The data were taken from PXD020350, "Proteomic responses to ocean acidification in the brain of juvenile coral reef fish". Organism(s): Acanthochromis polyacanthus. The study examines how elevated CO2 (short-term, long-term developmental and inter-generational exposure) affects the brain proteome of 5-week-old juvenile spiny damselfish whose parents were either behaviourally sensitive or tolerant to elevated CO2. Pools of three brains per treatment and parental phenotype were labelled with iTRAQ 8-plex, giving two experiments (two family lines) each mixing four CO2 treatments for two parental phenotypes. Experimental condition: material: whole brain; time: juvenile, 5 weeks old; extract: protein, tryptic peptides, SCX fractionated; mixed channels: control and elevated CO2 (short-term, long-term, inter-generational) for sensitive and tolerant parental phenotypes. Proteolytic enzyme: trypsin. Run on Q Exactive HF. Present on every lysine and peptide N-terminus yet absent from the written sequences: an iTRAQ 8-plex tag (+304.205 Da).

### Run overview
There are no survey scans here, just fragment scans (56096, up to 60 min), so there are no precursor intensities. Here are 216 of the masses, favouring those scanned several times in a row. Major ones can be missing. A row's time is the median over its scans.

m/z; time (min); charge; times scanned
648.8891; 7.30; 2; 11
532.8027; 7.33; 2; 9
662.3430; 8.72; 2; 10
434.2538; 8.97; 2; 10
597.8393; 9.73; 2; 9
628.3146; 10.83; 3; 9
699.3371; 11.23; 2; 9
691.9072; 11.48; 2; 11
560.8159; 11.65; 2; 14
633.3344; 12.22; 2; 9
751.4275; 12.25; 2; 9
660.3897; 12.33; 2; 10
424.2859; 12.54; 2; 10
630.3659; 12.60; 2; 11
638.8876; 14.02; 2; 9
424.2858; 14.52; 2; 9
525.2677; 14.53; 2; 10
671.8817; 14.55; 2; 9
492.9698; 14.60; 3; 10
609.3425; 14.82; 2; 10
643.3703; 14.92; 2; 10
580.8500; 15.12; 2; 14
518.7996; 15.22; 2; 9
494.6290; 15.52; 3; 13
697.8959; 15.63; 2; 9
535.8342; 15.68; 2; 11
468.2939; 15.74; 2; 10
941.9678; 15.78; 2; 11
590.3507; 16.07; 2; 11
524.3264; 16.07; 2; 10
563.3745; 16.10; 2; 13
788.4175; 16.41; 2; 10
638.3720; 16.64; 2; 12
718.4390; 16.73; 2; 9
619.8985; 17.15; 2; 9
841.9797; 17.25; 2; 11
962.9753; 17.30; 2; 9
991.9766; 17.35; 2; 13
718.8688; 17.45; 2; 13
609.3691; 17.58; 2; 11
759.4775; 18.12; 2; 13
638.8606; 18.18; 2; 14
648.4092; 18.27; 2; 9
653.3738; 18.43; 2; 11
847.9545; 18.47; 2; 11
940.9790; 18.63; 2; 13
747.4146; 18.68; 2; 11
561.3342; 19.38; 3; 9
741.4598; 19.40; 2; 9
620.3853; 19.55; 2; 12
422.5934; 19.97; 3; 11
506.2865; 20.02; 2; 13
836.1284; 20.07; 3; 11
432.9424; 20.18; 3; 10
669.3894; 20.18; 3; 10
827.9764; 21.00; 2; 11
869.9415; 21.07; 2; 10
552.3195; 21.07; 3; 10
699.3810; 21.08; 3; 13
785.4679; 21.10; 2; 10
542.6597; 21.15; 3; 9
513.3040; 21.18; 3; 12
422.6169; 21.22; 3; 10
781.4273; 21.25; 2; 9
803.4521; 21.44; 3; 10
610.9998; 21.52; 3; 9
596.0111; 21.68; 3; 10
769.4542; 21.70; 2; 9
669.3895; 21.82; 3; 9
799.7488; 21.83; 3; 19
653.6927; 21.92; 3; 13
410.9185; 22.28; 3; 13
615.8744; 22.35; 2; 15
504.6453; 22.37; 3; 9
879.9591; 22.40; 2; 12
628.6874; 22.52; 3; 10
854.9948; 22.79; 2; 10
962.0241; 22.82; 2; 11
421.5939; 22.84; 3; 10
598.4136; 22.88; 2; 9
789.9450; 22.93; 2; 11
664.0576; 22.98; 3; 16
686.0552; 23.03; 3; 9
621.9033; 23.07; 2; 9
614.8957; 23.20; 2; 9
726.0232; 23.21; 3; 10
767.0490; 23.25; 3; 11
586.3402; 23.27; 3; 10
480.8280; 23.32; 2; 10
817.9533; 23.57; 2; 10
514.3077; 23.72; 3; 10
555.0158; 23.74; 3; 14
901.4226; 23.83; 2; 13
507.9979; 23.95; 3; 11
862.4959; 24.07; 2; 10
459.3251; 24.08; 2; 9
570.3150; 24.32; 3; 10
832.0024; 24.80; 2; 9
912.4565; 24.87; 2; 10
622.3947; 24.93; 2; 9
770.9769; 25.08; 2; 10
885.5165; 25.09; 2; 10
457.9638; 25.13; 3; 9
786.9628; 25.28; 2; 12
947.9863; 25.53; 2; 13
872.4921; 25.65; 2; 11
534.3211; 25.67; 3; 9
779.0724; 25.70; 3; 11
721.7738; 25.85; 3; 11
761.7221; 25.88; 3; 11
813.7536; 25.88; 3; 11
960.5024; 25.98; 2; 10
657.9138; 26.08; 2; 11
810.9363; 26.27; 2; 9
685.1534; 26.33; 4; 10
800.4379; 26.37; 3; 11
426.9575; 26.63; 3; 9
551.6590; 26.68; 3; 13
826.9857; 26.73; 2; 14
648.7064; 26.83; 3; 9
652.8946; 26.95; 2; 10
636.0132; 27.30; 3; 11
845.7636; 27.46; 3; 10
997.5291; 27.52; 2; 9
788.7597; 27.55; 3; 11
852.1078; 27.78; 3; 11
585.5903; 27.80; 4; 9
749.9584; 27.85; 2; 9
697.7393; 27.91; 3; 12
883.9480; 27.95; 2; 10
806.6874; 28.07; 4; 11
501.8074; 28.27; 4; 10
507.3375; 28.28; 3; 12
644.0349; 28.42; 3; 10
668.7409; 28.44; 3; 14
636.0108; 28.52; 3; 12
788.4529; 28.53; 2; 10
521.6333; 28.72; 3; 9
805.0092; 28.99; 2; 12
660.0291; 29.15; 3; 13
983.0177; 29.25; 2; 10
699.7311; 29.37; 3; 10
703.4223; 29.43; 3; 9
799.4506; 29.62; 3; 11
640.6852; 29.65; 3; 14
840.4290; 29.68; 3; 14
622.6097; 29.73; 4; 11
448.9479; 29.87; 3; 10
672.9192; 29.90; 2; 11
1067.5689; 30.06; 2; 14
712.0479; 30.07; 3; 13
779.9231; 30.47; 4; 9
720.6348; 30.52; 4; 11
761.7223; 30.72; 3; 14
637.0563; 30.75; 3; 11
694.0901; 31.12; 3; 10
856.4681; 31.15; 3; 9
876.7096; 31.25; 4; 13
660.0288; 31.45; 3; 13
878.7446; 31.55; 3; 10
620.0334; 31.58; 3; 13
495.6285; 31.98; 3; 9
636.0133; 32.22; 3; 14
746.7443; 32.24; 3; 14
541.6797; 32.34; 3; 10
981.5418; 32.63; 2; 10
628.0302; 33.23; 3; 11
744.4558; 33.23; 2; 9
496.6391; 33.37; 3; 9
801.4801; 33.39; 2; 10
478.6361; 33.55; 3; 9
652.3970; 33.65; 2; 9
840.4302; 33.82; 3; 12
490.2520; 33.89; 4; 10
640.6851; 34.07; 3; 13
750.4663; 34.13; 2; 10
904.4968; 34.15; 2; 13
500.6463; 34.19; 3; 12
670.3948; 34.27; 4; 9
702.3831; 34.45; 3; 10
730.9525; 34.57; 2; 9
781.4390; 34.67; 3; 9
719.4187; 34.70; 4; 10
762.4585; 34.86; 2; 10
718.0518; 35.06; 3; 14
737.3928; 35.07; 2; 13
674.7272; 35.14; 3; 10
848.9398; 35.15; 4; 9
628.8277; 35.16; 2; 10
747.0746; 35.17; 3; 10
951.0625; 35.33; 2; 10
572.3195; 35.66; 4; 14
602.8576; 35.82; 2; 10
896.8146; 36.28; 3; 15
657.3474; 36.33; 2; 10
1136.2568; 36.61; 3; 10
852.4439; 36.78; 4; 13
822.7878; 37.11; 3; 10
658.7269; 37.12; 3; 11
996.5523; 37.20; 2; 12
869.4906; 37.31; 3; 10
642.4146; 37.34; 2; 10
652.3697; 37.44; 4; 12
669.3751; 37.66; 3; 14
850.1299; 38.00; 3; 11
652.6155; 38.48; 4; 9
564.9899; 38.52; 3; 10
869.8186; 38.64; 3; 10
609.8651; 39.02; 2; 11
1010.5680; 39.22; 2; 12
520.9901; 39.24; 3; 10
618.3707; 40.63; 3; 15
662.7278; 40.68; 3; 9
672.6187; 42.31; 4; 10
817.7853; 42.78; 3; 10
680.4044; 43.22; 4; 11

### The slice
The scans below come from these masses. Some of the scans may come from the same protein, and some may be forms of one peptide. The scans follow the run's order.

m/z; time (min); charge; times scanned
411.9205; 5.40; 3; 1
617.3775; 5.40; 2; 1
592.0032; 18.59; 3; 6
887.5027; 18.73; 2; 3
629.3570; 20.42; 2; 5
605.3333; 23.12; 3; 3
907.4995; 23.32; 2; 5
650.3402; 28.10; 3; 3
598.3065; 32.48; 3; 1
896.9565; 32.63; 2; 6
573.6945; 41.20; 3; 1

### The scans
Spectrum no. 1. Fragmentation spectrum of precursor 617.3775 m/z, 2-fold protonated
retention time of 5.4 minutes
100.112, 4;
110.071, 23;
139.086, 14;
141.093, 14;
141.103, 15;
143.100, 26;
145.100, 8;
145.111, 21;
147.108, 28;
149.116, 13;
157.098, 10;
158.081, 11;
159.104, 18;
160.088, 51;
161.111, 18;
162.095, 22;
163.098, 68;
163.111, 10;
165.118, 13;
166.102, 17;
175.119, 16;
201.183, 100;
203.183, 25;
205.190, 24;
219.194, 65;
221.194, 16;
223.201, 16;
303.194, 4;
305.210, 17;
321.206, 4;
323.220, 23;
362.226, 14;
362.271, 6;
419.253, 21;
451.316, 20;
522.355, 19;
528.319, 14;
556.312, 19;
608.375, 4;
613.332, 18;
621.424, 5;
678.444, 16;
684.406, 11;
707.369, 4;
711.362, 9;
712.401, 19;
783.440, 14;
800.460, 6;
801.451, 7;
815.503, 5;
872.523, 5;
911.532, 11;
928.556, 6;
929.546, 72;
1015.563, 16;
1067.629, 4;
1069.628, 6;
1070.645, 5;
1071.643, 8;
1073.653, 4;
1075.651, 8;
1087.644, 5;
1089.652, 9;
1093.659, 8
What it could be:
1. GGHGVAK 0.99
Fragment assignments: 110.071: immonium H | 305.210: cleaved tag | 419.253: b2 | 451.316: y1 | 522.355: y2 | 528.319: a3 | 556.312: b3 | 608.375: precursor-H2O(2+) | 613.332: b4 | 621.424: y3 | 678.444: y4 | 684.406: a5 | 712.401: b5 | 783.440: b6 | 815.503: y5 | 872.523: y6

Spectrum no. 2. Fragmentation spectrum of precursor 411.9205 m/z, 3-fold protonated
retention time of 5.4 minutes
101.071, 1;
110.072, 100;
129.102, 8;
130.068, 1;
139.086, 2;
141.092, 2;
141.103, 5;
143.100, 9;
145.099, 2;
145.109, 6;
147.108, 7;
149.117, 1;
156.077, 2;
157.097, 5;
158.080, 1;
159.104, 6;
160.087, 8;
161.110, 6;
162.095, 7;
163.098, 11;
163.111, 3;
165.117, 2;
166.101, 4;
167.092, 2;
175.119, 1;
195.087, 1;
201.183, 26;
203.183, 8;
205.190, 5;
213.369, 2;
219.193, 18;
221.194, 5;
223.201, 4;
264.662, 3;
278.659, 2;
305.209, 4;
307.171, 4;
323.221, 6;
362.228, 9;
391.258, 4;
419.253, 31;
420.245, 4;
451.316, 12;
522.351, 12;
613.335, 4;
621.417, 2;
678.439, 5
Same neutral mass as scan 1, in a different charge state and at about the same time. Recurring here: that scan's b2, b4, y1, y2, y3 and y4.
What it could be:
1. GGHGVAK 0.99
Fragment assignments: 110.072: immonium H | 129.102: internal GV-CO | 157.097: internal GV | 167.092: internal GH-CO | 195.087: internal GH | 278.659: b3(2+) | 305.209: cleaved tag | 307.171: b4(2+) | 362.228: b1 | 391.258: a2 | 419.253: b2 | 451.316: y1 | 522.351: y2 | 613.335: b4 | 621.417: y3 | 678.439: y4

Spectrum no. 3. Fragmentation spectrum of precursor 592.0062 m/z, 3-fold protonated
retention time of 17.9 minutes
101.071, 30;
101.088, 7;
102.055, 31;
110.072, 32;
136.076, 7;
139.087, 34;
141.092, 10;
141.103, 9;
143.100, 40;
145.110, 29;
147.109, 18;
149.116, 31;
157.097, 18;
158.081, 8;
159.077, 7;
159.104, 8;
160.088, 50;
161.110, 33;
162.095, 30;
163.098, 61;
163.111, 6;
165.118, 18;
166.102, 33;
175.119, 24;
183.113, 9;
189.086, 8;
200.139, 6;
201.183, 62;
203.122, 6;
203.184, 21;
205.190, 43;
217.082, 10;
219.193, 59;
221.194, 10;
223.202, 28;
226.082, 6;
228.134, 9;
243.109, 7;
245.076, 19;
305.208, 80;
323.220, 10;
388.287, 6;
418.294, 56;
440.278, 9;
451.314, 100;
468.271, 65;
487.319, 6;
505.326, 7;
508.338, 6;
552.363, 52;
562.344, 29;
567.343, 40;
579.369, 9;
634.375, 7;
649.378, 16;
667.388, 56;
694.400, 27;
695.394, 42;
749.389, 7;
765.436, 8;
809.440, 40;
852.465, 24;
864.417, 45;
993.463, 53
What it could be:
1. YVQNLSADQK 0.90
Fragment assignments: 101.071: immonium Q | 136.076: immonium Y | 305.208: cleaved tag | 440.278: a1 | 451.314: y1 | 468.271: b1 | 562.344: y2-NH3 | 567.343: b2 | 579.369: y2 | 694.400: y3 | 695.394: b3 | 765.436: y4 | 809.440: b4 | 852.465: y5

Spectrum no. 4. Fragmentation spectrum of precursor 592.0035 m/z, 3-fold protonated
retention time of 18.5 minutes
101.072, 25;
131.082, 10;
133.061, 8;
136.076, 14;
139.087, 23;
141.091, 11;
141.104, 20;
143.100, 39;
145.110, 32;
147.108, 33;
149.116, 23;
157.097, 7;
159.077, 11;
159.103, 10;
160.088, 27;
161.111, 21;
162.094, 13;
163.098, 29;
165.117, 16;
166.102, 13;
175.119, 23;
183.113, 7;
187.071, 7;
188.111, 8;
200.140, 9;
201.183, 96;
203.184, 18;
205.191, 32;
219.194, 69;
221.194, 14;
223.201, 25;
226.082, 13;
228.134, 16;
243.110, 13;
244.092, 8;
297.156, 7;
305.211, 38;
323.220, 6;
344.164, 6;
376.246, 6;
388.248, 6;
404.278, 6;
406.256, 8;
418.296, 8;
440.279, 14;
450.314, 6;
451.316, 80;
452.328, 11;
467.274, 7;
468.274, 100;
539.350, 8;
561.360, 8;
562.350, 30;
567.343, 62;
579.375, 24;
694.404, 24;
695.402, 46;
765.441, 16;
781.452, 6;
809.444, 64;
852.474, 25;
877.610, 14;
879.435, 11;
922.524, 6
Same precursor as scan 3. Shared peaks include scan 3's b2, b3, b4, y1, y2, y3, y4 and y5.
What it could be:
1. YVQNLSADQK 0.99
Fragment assignments: 101.072: immonium Q | 136.076: immonium Y | 305.211: cleaved tag | 440.279: a1 | 451.316: y1 | 468.274: b1 | 539.350: a2 | 562.350: y2-NH3 | 567.343: b2 | 579.375: y2 | 694.404: y3 | 695.402: b3 | 765.441: y4 | 781.452: a4 | 809.444: b4 | 852.474: y5 | 922.524: b5

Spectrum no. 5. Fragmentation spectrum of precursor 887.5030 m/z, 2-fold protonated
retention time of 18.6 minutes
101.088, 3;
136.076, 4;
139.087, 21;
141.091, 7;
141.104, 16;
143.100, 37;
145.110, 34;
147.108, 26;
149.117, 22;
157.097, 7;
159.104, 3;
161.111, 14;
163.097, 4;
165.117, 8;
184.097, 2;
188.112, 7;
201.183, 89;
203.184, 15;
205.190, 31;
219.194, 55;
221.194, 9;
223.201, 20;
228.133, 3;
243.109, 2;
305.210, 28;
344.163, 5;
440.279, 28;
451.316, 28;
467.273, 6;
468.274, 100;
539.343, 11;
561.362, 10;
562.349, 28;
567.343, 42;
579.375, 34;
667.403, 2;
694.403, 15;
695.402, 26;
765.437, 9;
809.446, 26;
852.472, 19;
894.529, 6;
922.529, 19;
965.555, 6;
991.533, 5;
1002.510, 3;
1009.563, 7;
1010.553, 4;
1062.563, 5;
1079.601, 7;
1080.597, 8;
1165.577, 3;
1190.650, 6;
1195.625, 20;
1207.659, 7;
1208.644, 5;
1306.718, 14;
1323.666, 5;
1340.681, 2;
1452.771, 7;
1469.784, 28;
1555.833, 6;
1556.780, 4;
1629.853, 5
Same neutral mass as scan 4, in a different charge state and at about the same time. Recurring here: that scan's b3, b4, b5, y1, y2, y3, y4 and y5.
What it could be:
1. YVQNLSADQK 0.99
Fragment assignments: 136.076: immonium Y | 228.133: internal VQ | 243.109: internal QN | 305.210: cleaved tag | 440.279: a1 | 451.316: y1 | 468.274: b1 | 539.343: a2 | 561.362: y2-H2O | 562.349: y2-NH3 | 567.343: b2 | 579.375: y2 | 667.403: a3 | 694.403: y3 | 695.402: b3 | 765.437: y4 | 809.446: b4 | 852.472: y5 | 894.529: a5 | 922.529: b5 | 965.555: y6 | 1009.563: b6 | 1062.563: y7-NH3 | 1079.601: y7 | 1080.597: b7 | 1195.625: b8 | 1207.659: y8 | 1306.718: y9

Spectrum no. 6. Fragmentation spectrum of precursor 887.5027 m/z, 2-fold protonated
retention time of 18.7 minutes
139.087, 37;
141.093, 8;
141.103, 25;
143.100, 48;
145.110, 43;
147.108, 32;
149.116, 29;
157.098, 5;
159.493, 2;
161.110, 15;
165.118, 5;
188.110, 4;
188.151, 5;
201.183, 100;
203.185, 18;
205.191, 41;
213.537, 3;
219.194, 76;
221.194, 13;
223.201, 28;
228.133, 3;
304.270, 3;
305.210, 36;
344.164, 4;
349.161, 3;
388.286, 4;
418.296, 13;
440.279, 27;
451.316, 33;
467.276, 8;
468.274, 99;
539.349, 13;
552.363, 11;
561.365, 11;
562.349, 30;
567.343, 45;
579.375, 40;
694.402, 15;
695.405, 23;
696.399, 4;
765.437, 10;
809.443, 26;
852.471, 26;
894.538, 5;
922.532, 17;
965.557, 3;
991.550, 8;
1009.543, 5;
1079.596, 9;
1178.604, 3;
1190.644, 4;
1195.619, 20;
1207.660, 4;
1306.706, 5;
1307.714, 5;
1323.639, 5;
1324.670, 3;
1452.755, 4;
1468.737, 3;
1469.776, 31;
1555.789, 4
Same precursor as scan 5 and at about the same time. Recurring here: scan 5's y1, y2, y3, y4, y5, y6, y7 and y8.
What it could be:
1. YVQNLSADQK 0.99
Fragment assignments: 228.133: internal VQ | 305.210: cleaved tag | 440.279: a1 | 451.316: y1 | 468.274: b1 | 539.349: a2 | 561.365: y2-H2O | 562.349: y2-NH3 | 567.343: b2 | 579.375: y2 | 694.402: y3 | 695.405: b3 | 765.437: y4 | 809.443: b4 | 852.471: y5 | 894.538: a5 | 922.532: b5 | 965.557: y6 | 991.550: b6-H2O | 1079.596: y7 | 1178.604: b8-NH3 | 1195.619: b8 | 1207.660: y8

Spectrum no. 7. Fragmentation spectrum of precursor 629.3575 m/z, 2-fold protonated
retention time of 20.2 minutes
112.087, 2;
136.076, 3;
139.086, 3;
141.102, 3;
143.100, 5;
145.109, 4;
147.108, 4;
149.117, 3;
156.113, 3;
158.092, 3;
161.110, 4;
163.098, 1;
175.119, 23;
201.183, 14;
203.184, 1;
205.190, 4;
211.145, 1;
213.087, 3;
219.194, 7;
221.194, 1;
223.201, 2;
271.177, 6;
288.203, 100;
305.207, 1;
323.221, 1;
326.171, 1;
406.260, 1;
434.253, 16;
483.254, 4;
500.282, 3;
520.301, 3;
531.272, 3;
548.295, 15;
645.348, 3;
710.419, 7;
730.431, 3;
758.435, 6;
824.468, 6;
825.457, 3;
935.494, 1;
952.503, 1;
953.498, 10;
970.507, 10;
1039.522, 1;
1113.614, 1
What it could be:
1. ENPLPDIR 0.99
Fragment assignments: 112.087: immonium R-NH3 | 158.092: y1-NH3 | 175.119: y1 | 211.145: internal PL | 213.087: internal PD | 271.177: y2-NH3 | 288.203: y2 | 326.171: internal LPD | 406.260: a1 | 434.253: b1 | 483.254: y4-NH3 | 500.282: y4 | 520.301: a2 | 531.272: b2-NH3 | 548.295: b2 | 645.348: b3 | 710.419: y6 | 758.435: b4 | 824.468: y7 | 952.503: b6-H2O | 953.498: b6-NH3 | 970.507: b6

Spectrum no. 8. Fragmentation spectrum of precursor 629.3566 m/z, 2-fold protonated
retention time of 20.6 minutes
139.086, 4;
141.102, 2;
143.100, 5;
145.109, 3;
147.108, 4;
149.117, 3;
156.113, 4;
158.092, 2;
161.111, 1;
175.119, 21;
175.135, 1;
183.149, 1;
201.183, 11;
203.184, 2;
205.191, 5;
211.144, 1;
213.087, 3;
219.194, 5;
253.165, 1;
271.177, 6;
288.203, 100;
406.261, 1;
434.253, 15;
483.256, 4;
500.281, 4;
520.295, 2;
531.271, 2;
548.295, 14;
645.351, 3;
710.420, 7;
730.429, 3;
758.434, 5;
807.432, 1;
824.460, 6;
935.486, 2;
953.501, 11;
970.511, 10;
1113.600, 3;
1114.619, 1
Same precursor as scan 7 and at about the same time. The peaks in common include scan 7's b3, b4, b6, y1, y2, y4, y6 and y7.
What it could be:
1. ENPLPDIR 0.99
Fragment assignments: 158.092: y1-NH3 | 175.119: y1 | 183.149: internal PL-CO | 211.144: internal PL | 213.087: internal PD | 271.177: y2-NH3 | 288.203: y2 | 406.261: a1 | 434.253: b1 | 483.256: y4-NH3 | 500.281: y4 | 531.271: b2-NH3 | 548.295: b2 | 645.351: b3 | 710.420: y6 | 758.434: b4 | 807.432: y7-NH3 | 824.460: y7 | 970.511: b6

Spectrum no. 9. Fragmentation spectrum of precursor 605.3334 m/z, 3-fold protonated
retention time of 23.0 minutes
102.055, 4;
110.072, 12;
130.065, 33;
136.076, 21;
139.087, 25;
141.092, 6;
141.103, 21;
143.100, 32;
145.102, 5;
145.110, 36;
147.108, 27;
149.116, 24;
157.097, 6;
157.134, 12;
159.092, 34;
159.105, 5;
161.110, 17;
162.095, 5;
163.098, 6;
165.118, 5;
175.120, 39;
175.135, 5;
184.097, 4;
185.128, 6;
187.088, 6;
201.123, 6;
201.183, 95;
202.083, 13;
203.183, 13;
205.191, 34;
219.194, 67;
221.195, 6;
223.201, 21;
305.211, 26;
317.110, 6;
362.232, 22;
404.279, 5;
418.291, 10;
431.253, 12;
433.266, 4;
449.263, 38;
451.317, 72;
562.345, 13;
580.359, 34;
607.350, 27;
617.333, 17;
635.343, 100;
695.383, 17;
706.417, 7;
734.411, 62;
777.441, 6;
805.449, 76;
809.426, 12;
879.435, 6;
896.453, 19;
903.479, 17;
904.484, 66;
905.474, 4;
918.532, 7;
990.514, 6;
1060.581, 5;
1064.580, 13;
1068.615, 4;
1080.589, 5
What it could be:
1. GSWVALSNDEK 0.99
Fragment assignments: 102.055: immonium E | 157.134: internal AL-CO | 159.092: immonium W | 185.128: internal AL | 201.123: internal LS | 202.083: internal SN | 305.211: cleaved tag | 317.110: internal SND | 362.232: b1 | 431.253: b2-H2O | 449.263: b2 | 451.317: y1 | 562.345: y2-H2O | 580.359: y2 | 607.350: a3 | 617.333: b3-H2O | 635.343: b3 | 695.383: y3 | 706.417: a4 | 734.411: b4 | 805.449: b5 | 809.426: y4 | 879.435: y5-NH3 | 896.453: y5 | 918.532: b6 | 1080.589: y7

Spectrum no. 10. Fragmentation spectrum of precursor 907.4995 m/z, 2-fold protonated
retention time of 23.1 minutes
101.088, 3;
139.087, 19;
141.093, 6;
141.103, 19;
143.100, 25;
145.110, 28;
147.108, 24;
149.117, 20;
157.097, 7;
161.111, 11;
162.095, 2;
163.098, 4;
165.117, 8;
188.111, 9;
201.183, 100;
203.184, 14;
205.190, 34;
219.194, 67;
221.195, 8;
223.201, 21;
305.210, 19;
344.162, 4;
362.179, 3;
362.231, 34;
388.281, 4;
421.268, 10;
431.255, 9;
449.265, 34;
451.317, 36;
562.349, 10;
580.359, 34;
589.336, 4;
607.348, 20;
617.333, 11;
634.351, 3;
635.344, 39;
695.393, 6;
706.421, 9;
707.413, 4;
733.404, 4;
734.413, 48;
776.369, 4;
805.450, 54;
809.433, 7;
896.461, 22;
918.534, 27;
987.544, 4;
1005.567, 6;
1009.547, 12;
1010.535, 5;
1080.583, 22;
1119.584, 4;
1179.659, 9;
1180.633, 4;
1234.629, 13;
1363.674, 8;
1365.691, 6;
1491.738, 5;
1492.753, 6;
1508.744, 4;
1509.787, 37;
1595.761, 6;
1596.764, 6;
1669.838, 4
Same neutral mass as scan 9, in a different charge state and at about the same time. Shared peaks include that scan's b5, b6, y1, y2, y3, y4, y5 and y7.
What it could be:
1. GSWVALSNDEK 0.99
Fragment assignments: 305.210: cleaved tag | 362.231: b1 | 421.268: a2 | 431.255: b2-H2O | 449.265: b2 | 451.317: y1 | 562.349: y2-H2O | 580.359: y2 | 607.348: a3 | 617.333: b3-H2O | 635.344: b3 | 695.393: y3 | 706.421: a4 | 734.413: b4 | 805.450: b5 | 809.433: y4 | 896.461: y5 | 918.534: b6 | 1005.567: b7 | 1009.547: y6 | 1080.583: y7 | 1179.659: y8 | 1234.629: b9 | 1363.674: b10

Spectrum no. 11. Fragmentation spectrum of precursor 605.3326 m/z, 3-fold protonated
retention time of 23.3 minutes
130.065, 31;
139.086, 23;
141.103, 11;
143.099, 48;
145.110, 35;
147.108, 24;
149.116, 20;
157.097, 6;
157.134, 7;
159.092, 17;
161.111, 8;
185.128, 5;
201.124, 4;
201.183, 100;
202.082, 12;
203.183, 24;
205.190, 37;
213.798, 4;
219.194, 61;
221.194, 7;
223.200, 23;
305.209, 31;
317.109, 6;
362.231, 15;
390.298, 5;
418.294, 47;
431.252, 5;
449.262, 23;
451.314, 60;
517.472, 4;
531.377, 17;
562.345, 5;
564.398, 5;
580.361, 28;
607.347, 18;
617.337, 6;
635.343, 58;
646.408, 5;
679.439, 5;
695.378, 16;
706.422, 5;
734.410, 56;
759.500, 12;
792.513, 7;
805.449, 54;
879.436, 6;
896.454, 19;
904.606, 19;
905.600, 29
The same precursor as scan 9 and at about the same time. The peaks in common include scan 9's b2, b3, b4, b5, y1, y2, y3 and y5.
What it could be:
1. GSWVALSNDEK 0.99
Fragment assignments: 159.092: immonium W | 305.209: cleaved tag | 317.109: internal SND | 362.231: b1 | 431.252: b2-H2O | 449.262: b2 | 451.314: y1 | 562.345: y2-H2O | 580.361: y2 | 607.347: a3 | 617.337: b3-H2O | 635.343: b3 | 695.378: y3 | 734.410: b4 | 805.449: b5 | 879.436: y5-NH3 | 896.454: y5

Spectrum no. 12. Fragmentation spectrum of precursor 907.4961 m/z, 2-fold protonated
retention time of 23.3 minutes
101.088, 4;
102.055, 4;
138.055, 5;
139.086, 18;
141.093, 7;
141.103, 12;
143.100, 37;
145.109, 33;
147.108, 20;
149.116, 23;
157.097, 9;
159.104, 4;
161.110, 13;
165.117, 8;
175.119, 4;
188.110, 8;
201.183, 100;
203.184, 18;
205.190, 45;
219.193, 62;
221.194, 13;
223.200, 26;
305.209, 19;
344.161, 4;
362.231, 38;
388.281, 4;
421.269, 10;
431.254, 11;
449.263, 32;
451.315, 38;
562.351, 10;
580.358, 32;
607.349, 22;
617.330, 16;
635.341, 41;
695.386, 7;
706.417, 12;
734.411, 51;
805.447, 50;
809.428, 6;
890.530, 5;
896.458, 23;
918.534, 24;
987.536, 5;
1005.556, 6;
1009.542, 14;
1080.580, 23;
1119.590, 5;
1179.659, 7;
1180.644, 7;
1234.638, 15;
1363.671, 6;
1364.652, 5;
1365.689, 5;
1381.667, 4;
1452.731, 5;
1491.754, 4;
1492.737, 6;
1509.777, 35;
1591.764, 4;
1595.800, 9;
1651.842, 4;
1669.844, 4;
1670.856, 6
Same neutral mass as scan 9, at another charge and at about the same time. Recurring here: that scan's b5, b6, y1, y2, y3, y4, y5 and y7.
What it could be:
1. GSWVALSNDEK 0.99
Fragment assignments: 102.055: immonium E | 305.209: cleaved tag | 362.231: b1 | 421.269: a2 | 431.254: b2-H2O | 449.263: b2 | 451.315: y1 | 562.351: y2-H2O | 580.358: y2 | 607.349: a3 | 617.330: b3-H2O | 635.341: b3 | 695.386: y3 | 706.417: a4 | 734.411: b4 | 805.447: b5 | 809.428: y4 | 890.530: a6 | 896.458: y5 | 918.534: b6 | 1005.556: b7 | 1009.542: y6 | 1080.580: y7 | 1179.659: y8 | 1234.638: b9 | 1363.671: b10

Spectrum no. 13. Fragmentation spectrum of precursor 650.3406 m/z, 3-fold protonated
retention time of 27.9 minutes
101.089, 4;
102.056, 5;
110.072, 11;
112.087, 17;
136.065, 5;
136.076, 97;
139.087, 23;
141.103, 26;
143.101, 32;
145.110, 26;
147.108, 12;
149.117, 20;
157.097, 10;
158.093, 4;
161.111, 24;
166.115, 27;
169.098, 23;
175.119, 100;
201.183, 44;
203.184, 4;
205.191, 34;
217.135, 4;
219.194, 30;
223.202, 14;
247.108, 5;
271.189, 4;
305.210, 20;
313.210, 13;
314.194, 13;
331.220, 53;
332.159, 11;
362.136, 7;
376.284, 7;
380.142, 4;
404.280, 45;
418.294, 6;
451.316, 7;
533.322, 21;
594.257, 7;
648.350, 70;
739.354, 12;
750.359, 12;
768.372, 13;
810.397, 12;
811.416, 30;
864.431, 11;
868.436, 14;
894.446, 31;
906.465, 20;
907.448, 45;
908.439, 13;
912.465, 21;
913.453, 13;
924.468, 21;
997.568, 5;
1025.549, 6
What it could be:
1. VEDYTLPAYFDRR 0.99
Fragment assignments: 102.056: immonium E | 112.087: immonium R-NH3 | 136.076: immonium Y | 141.103: internal PA-CO | 158.093: y1-NH3 | 166.115: y2(2+) | 169.098: internal PA | 175.119: y1 | 313.210: y2-H2O | 314.194: y2-NH3 | 331.220: y2 | 332.159: internal PAY | 376.284: a1 | 404.280: b1 | 533.322: b2 | 594.257: internal PAYFD | 648.350: b3 | 739.354: y5-NH3 | 750.359: internal PAYFDR | 810.397: y6-NH3 | 811.416: b4 | 894.446: b5-H2O | 906.465: y7-H2O | 907.448: y7-NH3 | 912.465: b5 | 924.468: y7 | 1025.549: b6

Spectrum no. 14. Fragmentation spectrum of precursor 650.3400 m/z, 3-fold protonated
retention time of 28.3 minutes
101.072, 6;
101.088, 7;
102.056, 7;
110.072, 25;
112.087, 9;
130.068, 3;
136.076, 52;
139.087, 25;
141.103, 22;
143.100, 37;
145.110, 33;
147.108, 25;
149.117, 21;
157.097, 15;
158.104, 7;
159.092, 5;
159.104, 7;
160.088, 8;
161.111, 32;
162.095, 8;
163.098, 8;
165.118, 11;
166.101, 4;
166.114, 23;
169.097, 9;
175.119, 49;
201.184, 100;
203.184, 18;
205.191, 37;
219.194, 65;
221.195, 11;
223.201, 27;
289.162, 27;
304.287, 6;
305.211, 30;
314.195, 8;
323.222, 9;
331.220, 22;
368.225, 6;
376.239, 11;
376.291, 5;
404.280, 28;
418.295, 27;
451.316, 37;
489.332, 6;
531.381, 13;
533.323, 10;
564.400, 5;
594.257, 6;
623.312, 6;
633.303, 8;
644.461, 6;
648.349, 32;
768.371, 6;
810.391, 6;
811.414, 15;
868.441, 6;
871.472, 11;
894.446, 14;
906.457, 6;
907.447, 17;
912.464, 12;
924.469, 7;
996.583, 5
The same precursor as scan 13 and at about the same time. Recurring here: that scan's b2, b3, b4, b5, y1, y2, y2(2+) and y7.
What it could be:
1. VEDYTLPAYFDRR 0.99
Fragment assignments: 102.056: immonium E | 112.087: immonium R-NH3 | 136.076: immonium Y | 166.114: y2(2+) | 175.119: y1 | 305.211: cleaved tag | 314.195: y2-NH3 | 331.220: y2 | 376.291: a1 | 404.280: b1 | 533.323: b2 | 594.257: internal PAYFD | 648.349: b3 | 810.391: y6-NH3 | 811.414: b4 | 894.446: b5-H2O | 906.457: y7-H2O | 907.447: y7-NH3 | 912.464: b5 | 924.469: y7

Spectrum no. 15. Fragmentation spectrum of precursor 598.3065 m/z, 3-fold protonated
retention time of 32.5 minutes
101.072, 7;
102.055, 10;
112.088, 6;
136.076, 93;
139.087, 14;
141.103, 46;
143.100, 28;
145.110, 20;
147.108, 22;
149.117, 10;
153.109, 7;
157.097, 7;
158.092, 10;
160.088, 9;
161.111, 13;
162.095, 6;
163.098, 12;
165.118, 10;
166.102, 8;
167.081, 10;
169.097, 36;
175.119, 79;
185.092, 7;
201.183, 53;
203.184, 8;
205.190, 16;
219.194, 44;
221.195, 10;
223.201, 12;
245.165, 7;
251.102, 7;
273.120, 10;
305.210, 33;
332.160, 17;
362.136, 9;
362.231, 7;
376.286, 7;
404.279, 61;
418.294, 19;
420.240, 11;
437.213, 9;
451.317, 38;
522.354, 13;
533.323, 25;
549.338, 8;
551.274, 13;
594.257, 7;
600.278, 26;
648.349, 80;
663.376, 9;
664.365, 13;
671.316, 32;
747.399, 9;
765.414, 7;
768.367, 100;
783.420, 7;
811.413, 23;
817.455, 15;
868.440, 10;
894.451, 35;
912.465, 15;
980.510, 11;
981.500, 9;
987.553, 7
Against scan 14, the neutral mass is about 156.10 Da lighter. Shared peaks include that scan's b1, b2, b3, b4, b5 and y1. Shifted by that mass: that scan's y7 to 768.367 (y6 here).
What it could be:
1. VEDYTLPAYFDR 0.99
Fragment assignments: 102.055: immonium E | 112.088: immonium R-NH3 | 136.076: immonium Y | 141.103: internal PA-CO | 158.092: y1-NH3 | 169.097: internal PA | 175.119: y1 | 273.120: y2-NH3 | 305.210: cleaved tag | 332.160: internal PAY | 376.286: a1 | 404.279: b1 | 437.213: y3 | 533.323: b2 | 594.257: internal PAYFD | 600.278: y4 | 648.349: b3 | 671.316: y5 | 768.367: y6 | 783.420: a4 | 811.413: b4 | 894.451: b5-H2O | 912.465: b5

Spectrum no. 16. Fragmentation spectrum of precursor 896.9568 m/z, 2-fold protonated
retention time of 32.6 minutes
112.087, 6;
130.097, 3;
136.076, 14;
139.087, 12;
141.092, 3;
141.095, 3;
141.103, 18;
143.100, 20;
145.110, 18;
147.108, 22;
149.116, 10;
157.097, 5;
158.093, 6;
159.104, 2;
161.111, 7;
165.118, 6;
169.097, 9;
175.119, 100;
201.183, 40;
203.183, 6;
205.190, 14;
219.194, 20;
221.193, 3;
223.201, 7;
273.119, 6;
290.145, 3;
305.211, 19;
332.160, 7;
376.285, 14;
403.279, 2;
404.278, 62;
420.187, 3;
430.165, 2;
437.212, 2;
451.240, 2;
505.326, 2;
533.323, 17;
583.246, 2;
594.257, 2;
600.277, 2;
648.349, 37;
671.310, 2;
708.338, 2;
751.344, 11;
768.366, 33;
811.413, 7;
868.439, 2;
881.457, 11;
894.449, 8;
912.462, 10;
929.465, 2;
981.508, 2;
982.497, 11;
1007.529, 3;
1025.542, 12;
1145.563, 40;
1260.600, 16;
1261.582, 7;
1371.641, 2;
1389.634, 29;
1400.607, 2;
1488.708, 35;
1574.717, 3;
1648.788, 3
The same neutral mass as scan 15, in a different charge state and at about the same time. Shared peaks include that scan's b3, b4, b5, y1, y3, y4, y5 and y6.
What it could be:
1. VEDYTLPAYFDR 0.99
Fragment assignments: 112.087: immonium R-NH3 | 136.076: immonium Y | 141.103: internal PA-CO | 158.093: y1-NH3 | 169.097: internal PA | 175.119: y1 | 273.119: y2-NH3 | 290.145: y2 | 305.211: cleaved tag | 332.160: internal PAY | 376.285: a1 | 404.278: b1 | 420.187: y3-NH3 | 437.212: y3 | 505.326: a2 | 533.323: b2 | 583.246: y4-NH3 | 594.257: internal PAYFD | 600.277: y4 | 648.349: b3 | 671.310: y5 | 751.344: y6-NH3 | 768.366: y6 | 811.413: b4 | 881.457: y7 | 894.449: b5-H2O | 912.462: b5 | 982.497: y8 | 1007.529: b6-H2O | 1025.542: b6 | 1145.563: y9 | 1260.600: y10 | 1389.634: y11

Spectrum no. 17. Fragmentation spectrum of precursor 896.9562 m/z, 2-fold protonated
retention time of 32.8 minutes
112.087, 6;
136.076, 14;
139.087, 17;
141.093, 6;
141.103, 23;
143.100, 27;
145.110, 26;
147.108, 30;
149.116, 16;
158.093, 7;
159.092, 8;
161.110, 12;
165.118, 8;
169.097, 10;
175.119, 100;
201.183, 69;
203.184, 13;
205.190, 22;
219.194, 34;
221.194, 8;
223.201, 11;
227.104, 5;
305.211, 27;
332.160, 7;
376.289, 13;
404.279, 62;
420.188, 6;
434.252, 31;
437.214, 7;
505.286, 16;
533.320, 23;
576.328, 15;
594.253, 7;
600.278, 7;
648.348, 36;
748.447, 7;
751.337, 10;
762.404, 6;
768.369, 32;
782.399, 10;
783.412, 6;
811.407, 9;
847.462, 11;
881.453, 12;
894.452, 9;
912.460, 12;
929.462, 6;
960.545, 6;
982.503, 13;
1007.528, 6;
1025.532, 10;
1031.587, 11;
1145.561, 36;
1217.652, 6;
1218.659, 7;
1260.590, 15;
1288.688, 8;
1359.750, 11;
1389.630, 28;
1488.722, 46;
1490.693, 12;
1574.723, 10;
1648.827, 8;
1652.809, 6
The same neutral mass as scan 15, in a different charge state and at about the same time. The peaks in common include that scan's b2, b3, b4, b5, y1, y3, y4 and y6.
What it could be:
1. VEDYTLPAYFDR 0.99
Fragment assignments: 112.087: immonium R-NH3 | 136.076: immonium Y | 141.103: internal PA-CO | 158.093: y1-NH3 | 169.097: internal PA | 175.119: y1 | 305.211: cleaved tag | 332.160: internal PAY | 376.289: a1 | 404.279: b1 | 420.188: y3-NH3 | 437.214: y3 | 533.320: b2 | 594.253: internal PAYFD | 600.278: y4 | 648.348: b3 | 751.337: y6-NH3 | 768.369: y6 | 811.407: b4 | 881.453: y7 | 894.452: b5-H2O | 912.460: b5 | 982.503: y8 | 1007.528: b6-H2O | 1025.532: b6 | 1145.561: y9 | 1260.590: y10 | 1389.630: y11

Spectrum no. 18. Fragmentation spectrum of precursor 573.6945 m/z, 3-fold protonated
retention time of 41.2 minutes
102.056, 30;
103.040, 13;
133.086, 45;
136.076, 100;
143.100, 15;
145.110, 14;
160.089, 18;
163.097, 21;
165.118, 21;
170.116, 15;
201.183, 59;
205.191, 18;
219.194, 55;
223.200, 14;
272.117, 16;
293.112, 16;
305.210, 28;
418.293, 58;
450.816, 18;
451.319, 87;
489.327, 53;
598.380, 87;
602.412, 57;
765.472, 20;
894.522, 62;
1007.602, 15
What it could be:
1. IAIYELLFK isolated at M+1 0.90
Fragment assignments: 136.076: immonium Y | 293.112: internal YE | 305.210: cleaved tag | 418.293: b1 | 451.319: y1 | 489.327: b2 | 598.380: y2 | 602.412: b3 | 765.472: b4 | 894.522: b5 | 1007.602: b6

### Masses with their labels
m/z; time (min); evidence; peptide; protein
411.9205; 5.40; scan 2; GGHGVAK; Cytochrome c oxidase subunit 4 (A0A3Q1HIX4)
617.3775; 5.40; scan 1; GGHGVAK; Cytochrome c oxidase subunit 4 (A0A3Q1HIX4)
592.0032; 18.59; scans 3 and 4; YVQNLSADQK; Cytochrome c oxidase subunit 4 (A0A3Q1HIX4)
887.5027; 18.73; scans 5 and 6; YVQNLSADQK; Cytochrome c oxidase subunit 4 (A0A3Q1HIX4)
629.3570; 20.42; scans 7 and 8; ENPLPDIR; Cytochrome c oxidase subunit 4 (A0A3Q1HIX4)
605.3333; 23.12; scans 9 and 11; GSWVALSNDEK; Cytochrome c oxidase subunit 4 (A0A3Q1HIX4)
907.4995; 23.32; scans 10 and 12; GSWVALSNDEK; Cytochrome c oxidase subunit 4 (A0A3Q1HIX4)
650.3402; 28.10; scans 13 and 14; VEDYTLPAYFDRR; Cytochrome c oxidase subunit 4 (A0A3Q1HIX4)
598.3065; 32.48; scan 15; VEDYTLPAYFDR; Cytochrome c oxidase subunit 4 (A0A3Q1HIX4)
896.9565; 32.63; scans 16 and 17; VEDYTLPAYFDR; Cytochrome c oxidase subunit 4 (A0A3Q1HIX4)
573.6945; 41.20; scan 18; IAIYELLFK isolated at M+1; Ribosomal protein S10 (A0A3Q1EUW5)

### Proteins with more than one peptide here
- Scans 1, 2, 3, 4, 5, 6, 7, 8, 9, 10, 11, 12, 13, 14, 15, 16 and 17: 6 peptides of Cytochrome c oxidase subunit 4 (A0A3Q1HIX4). These scans cover residues 23-60 and 68-78 of its 169 residues.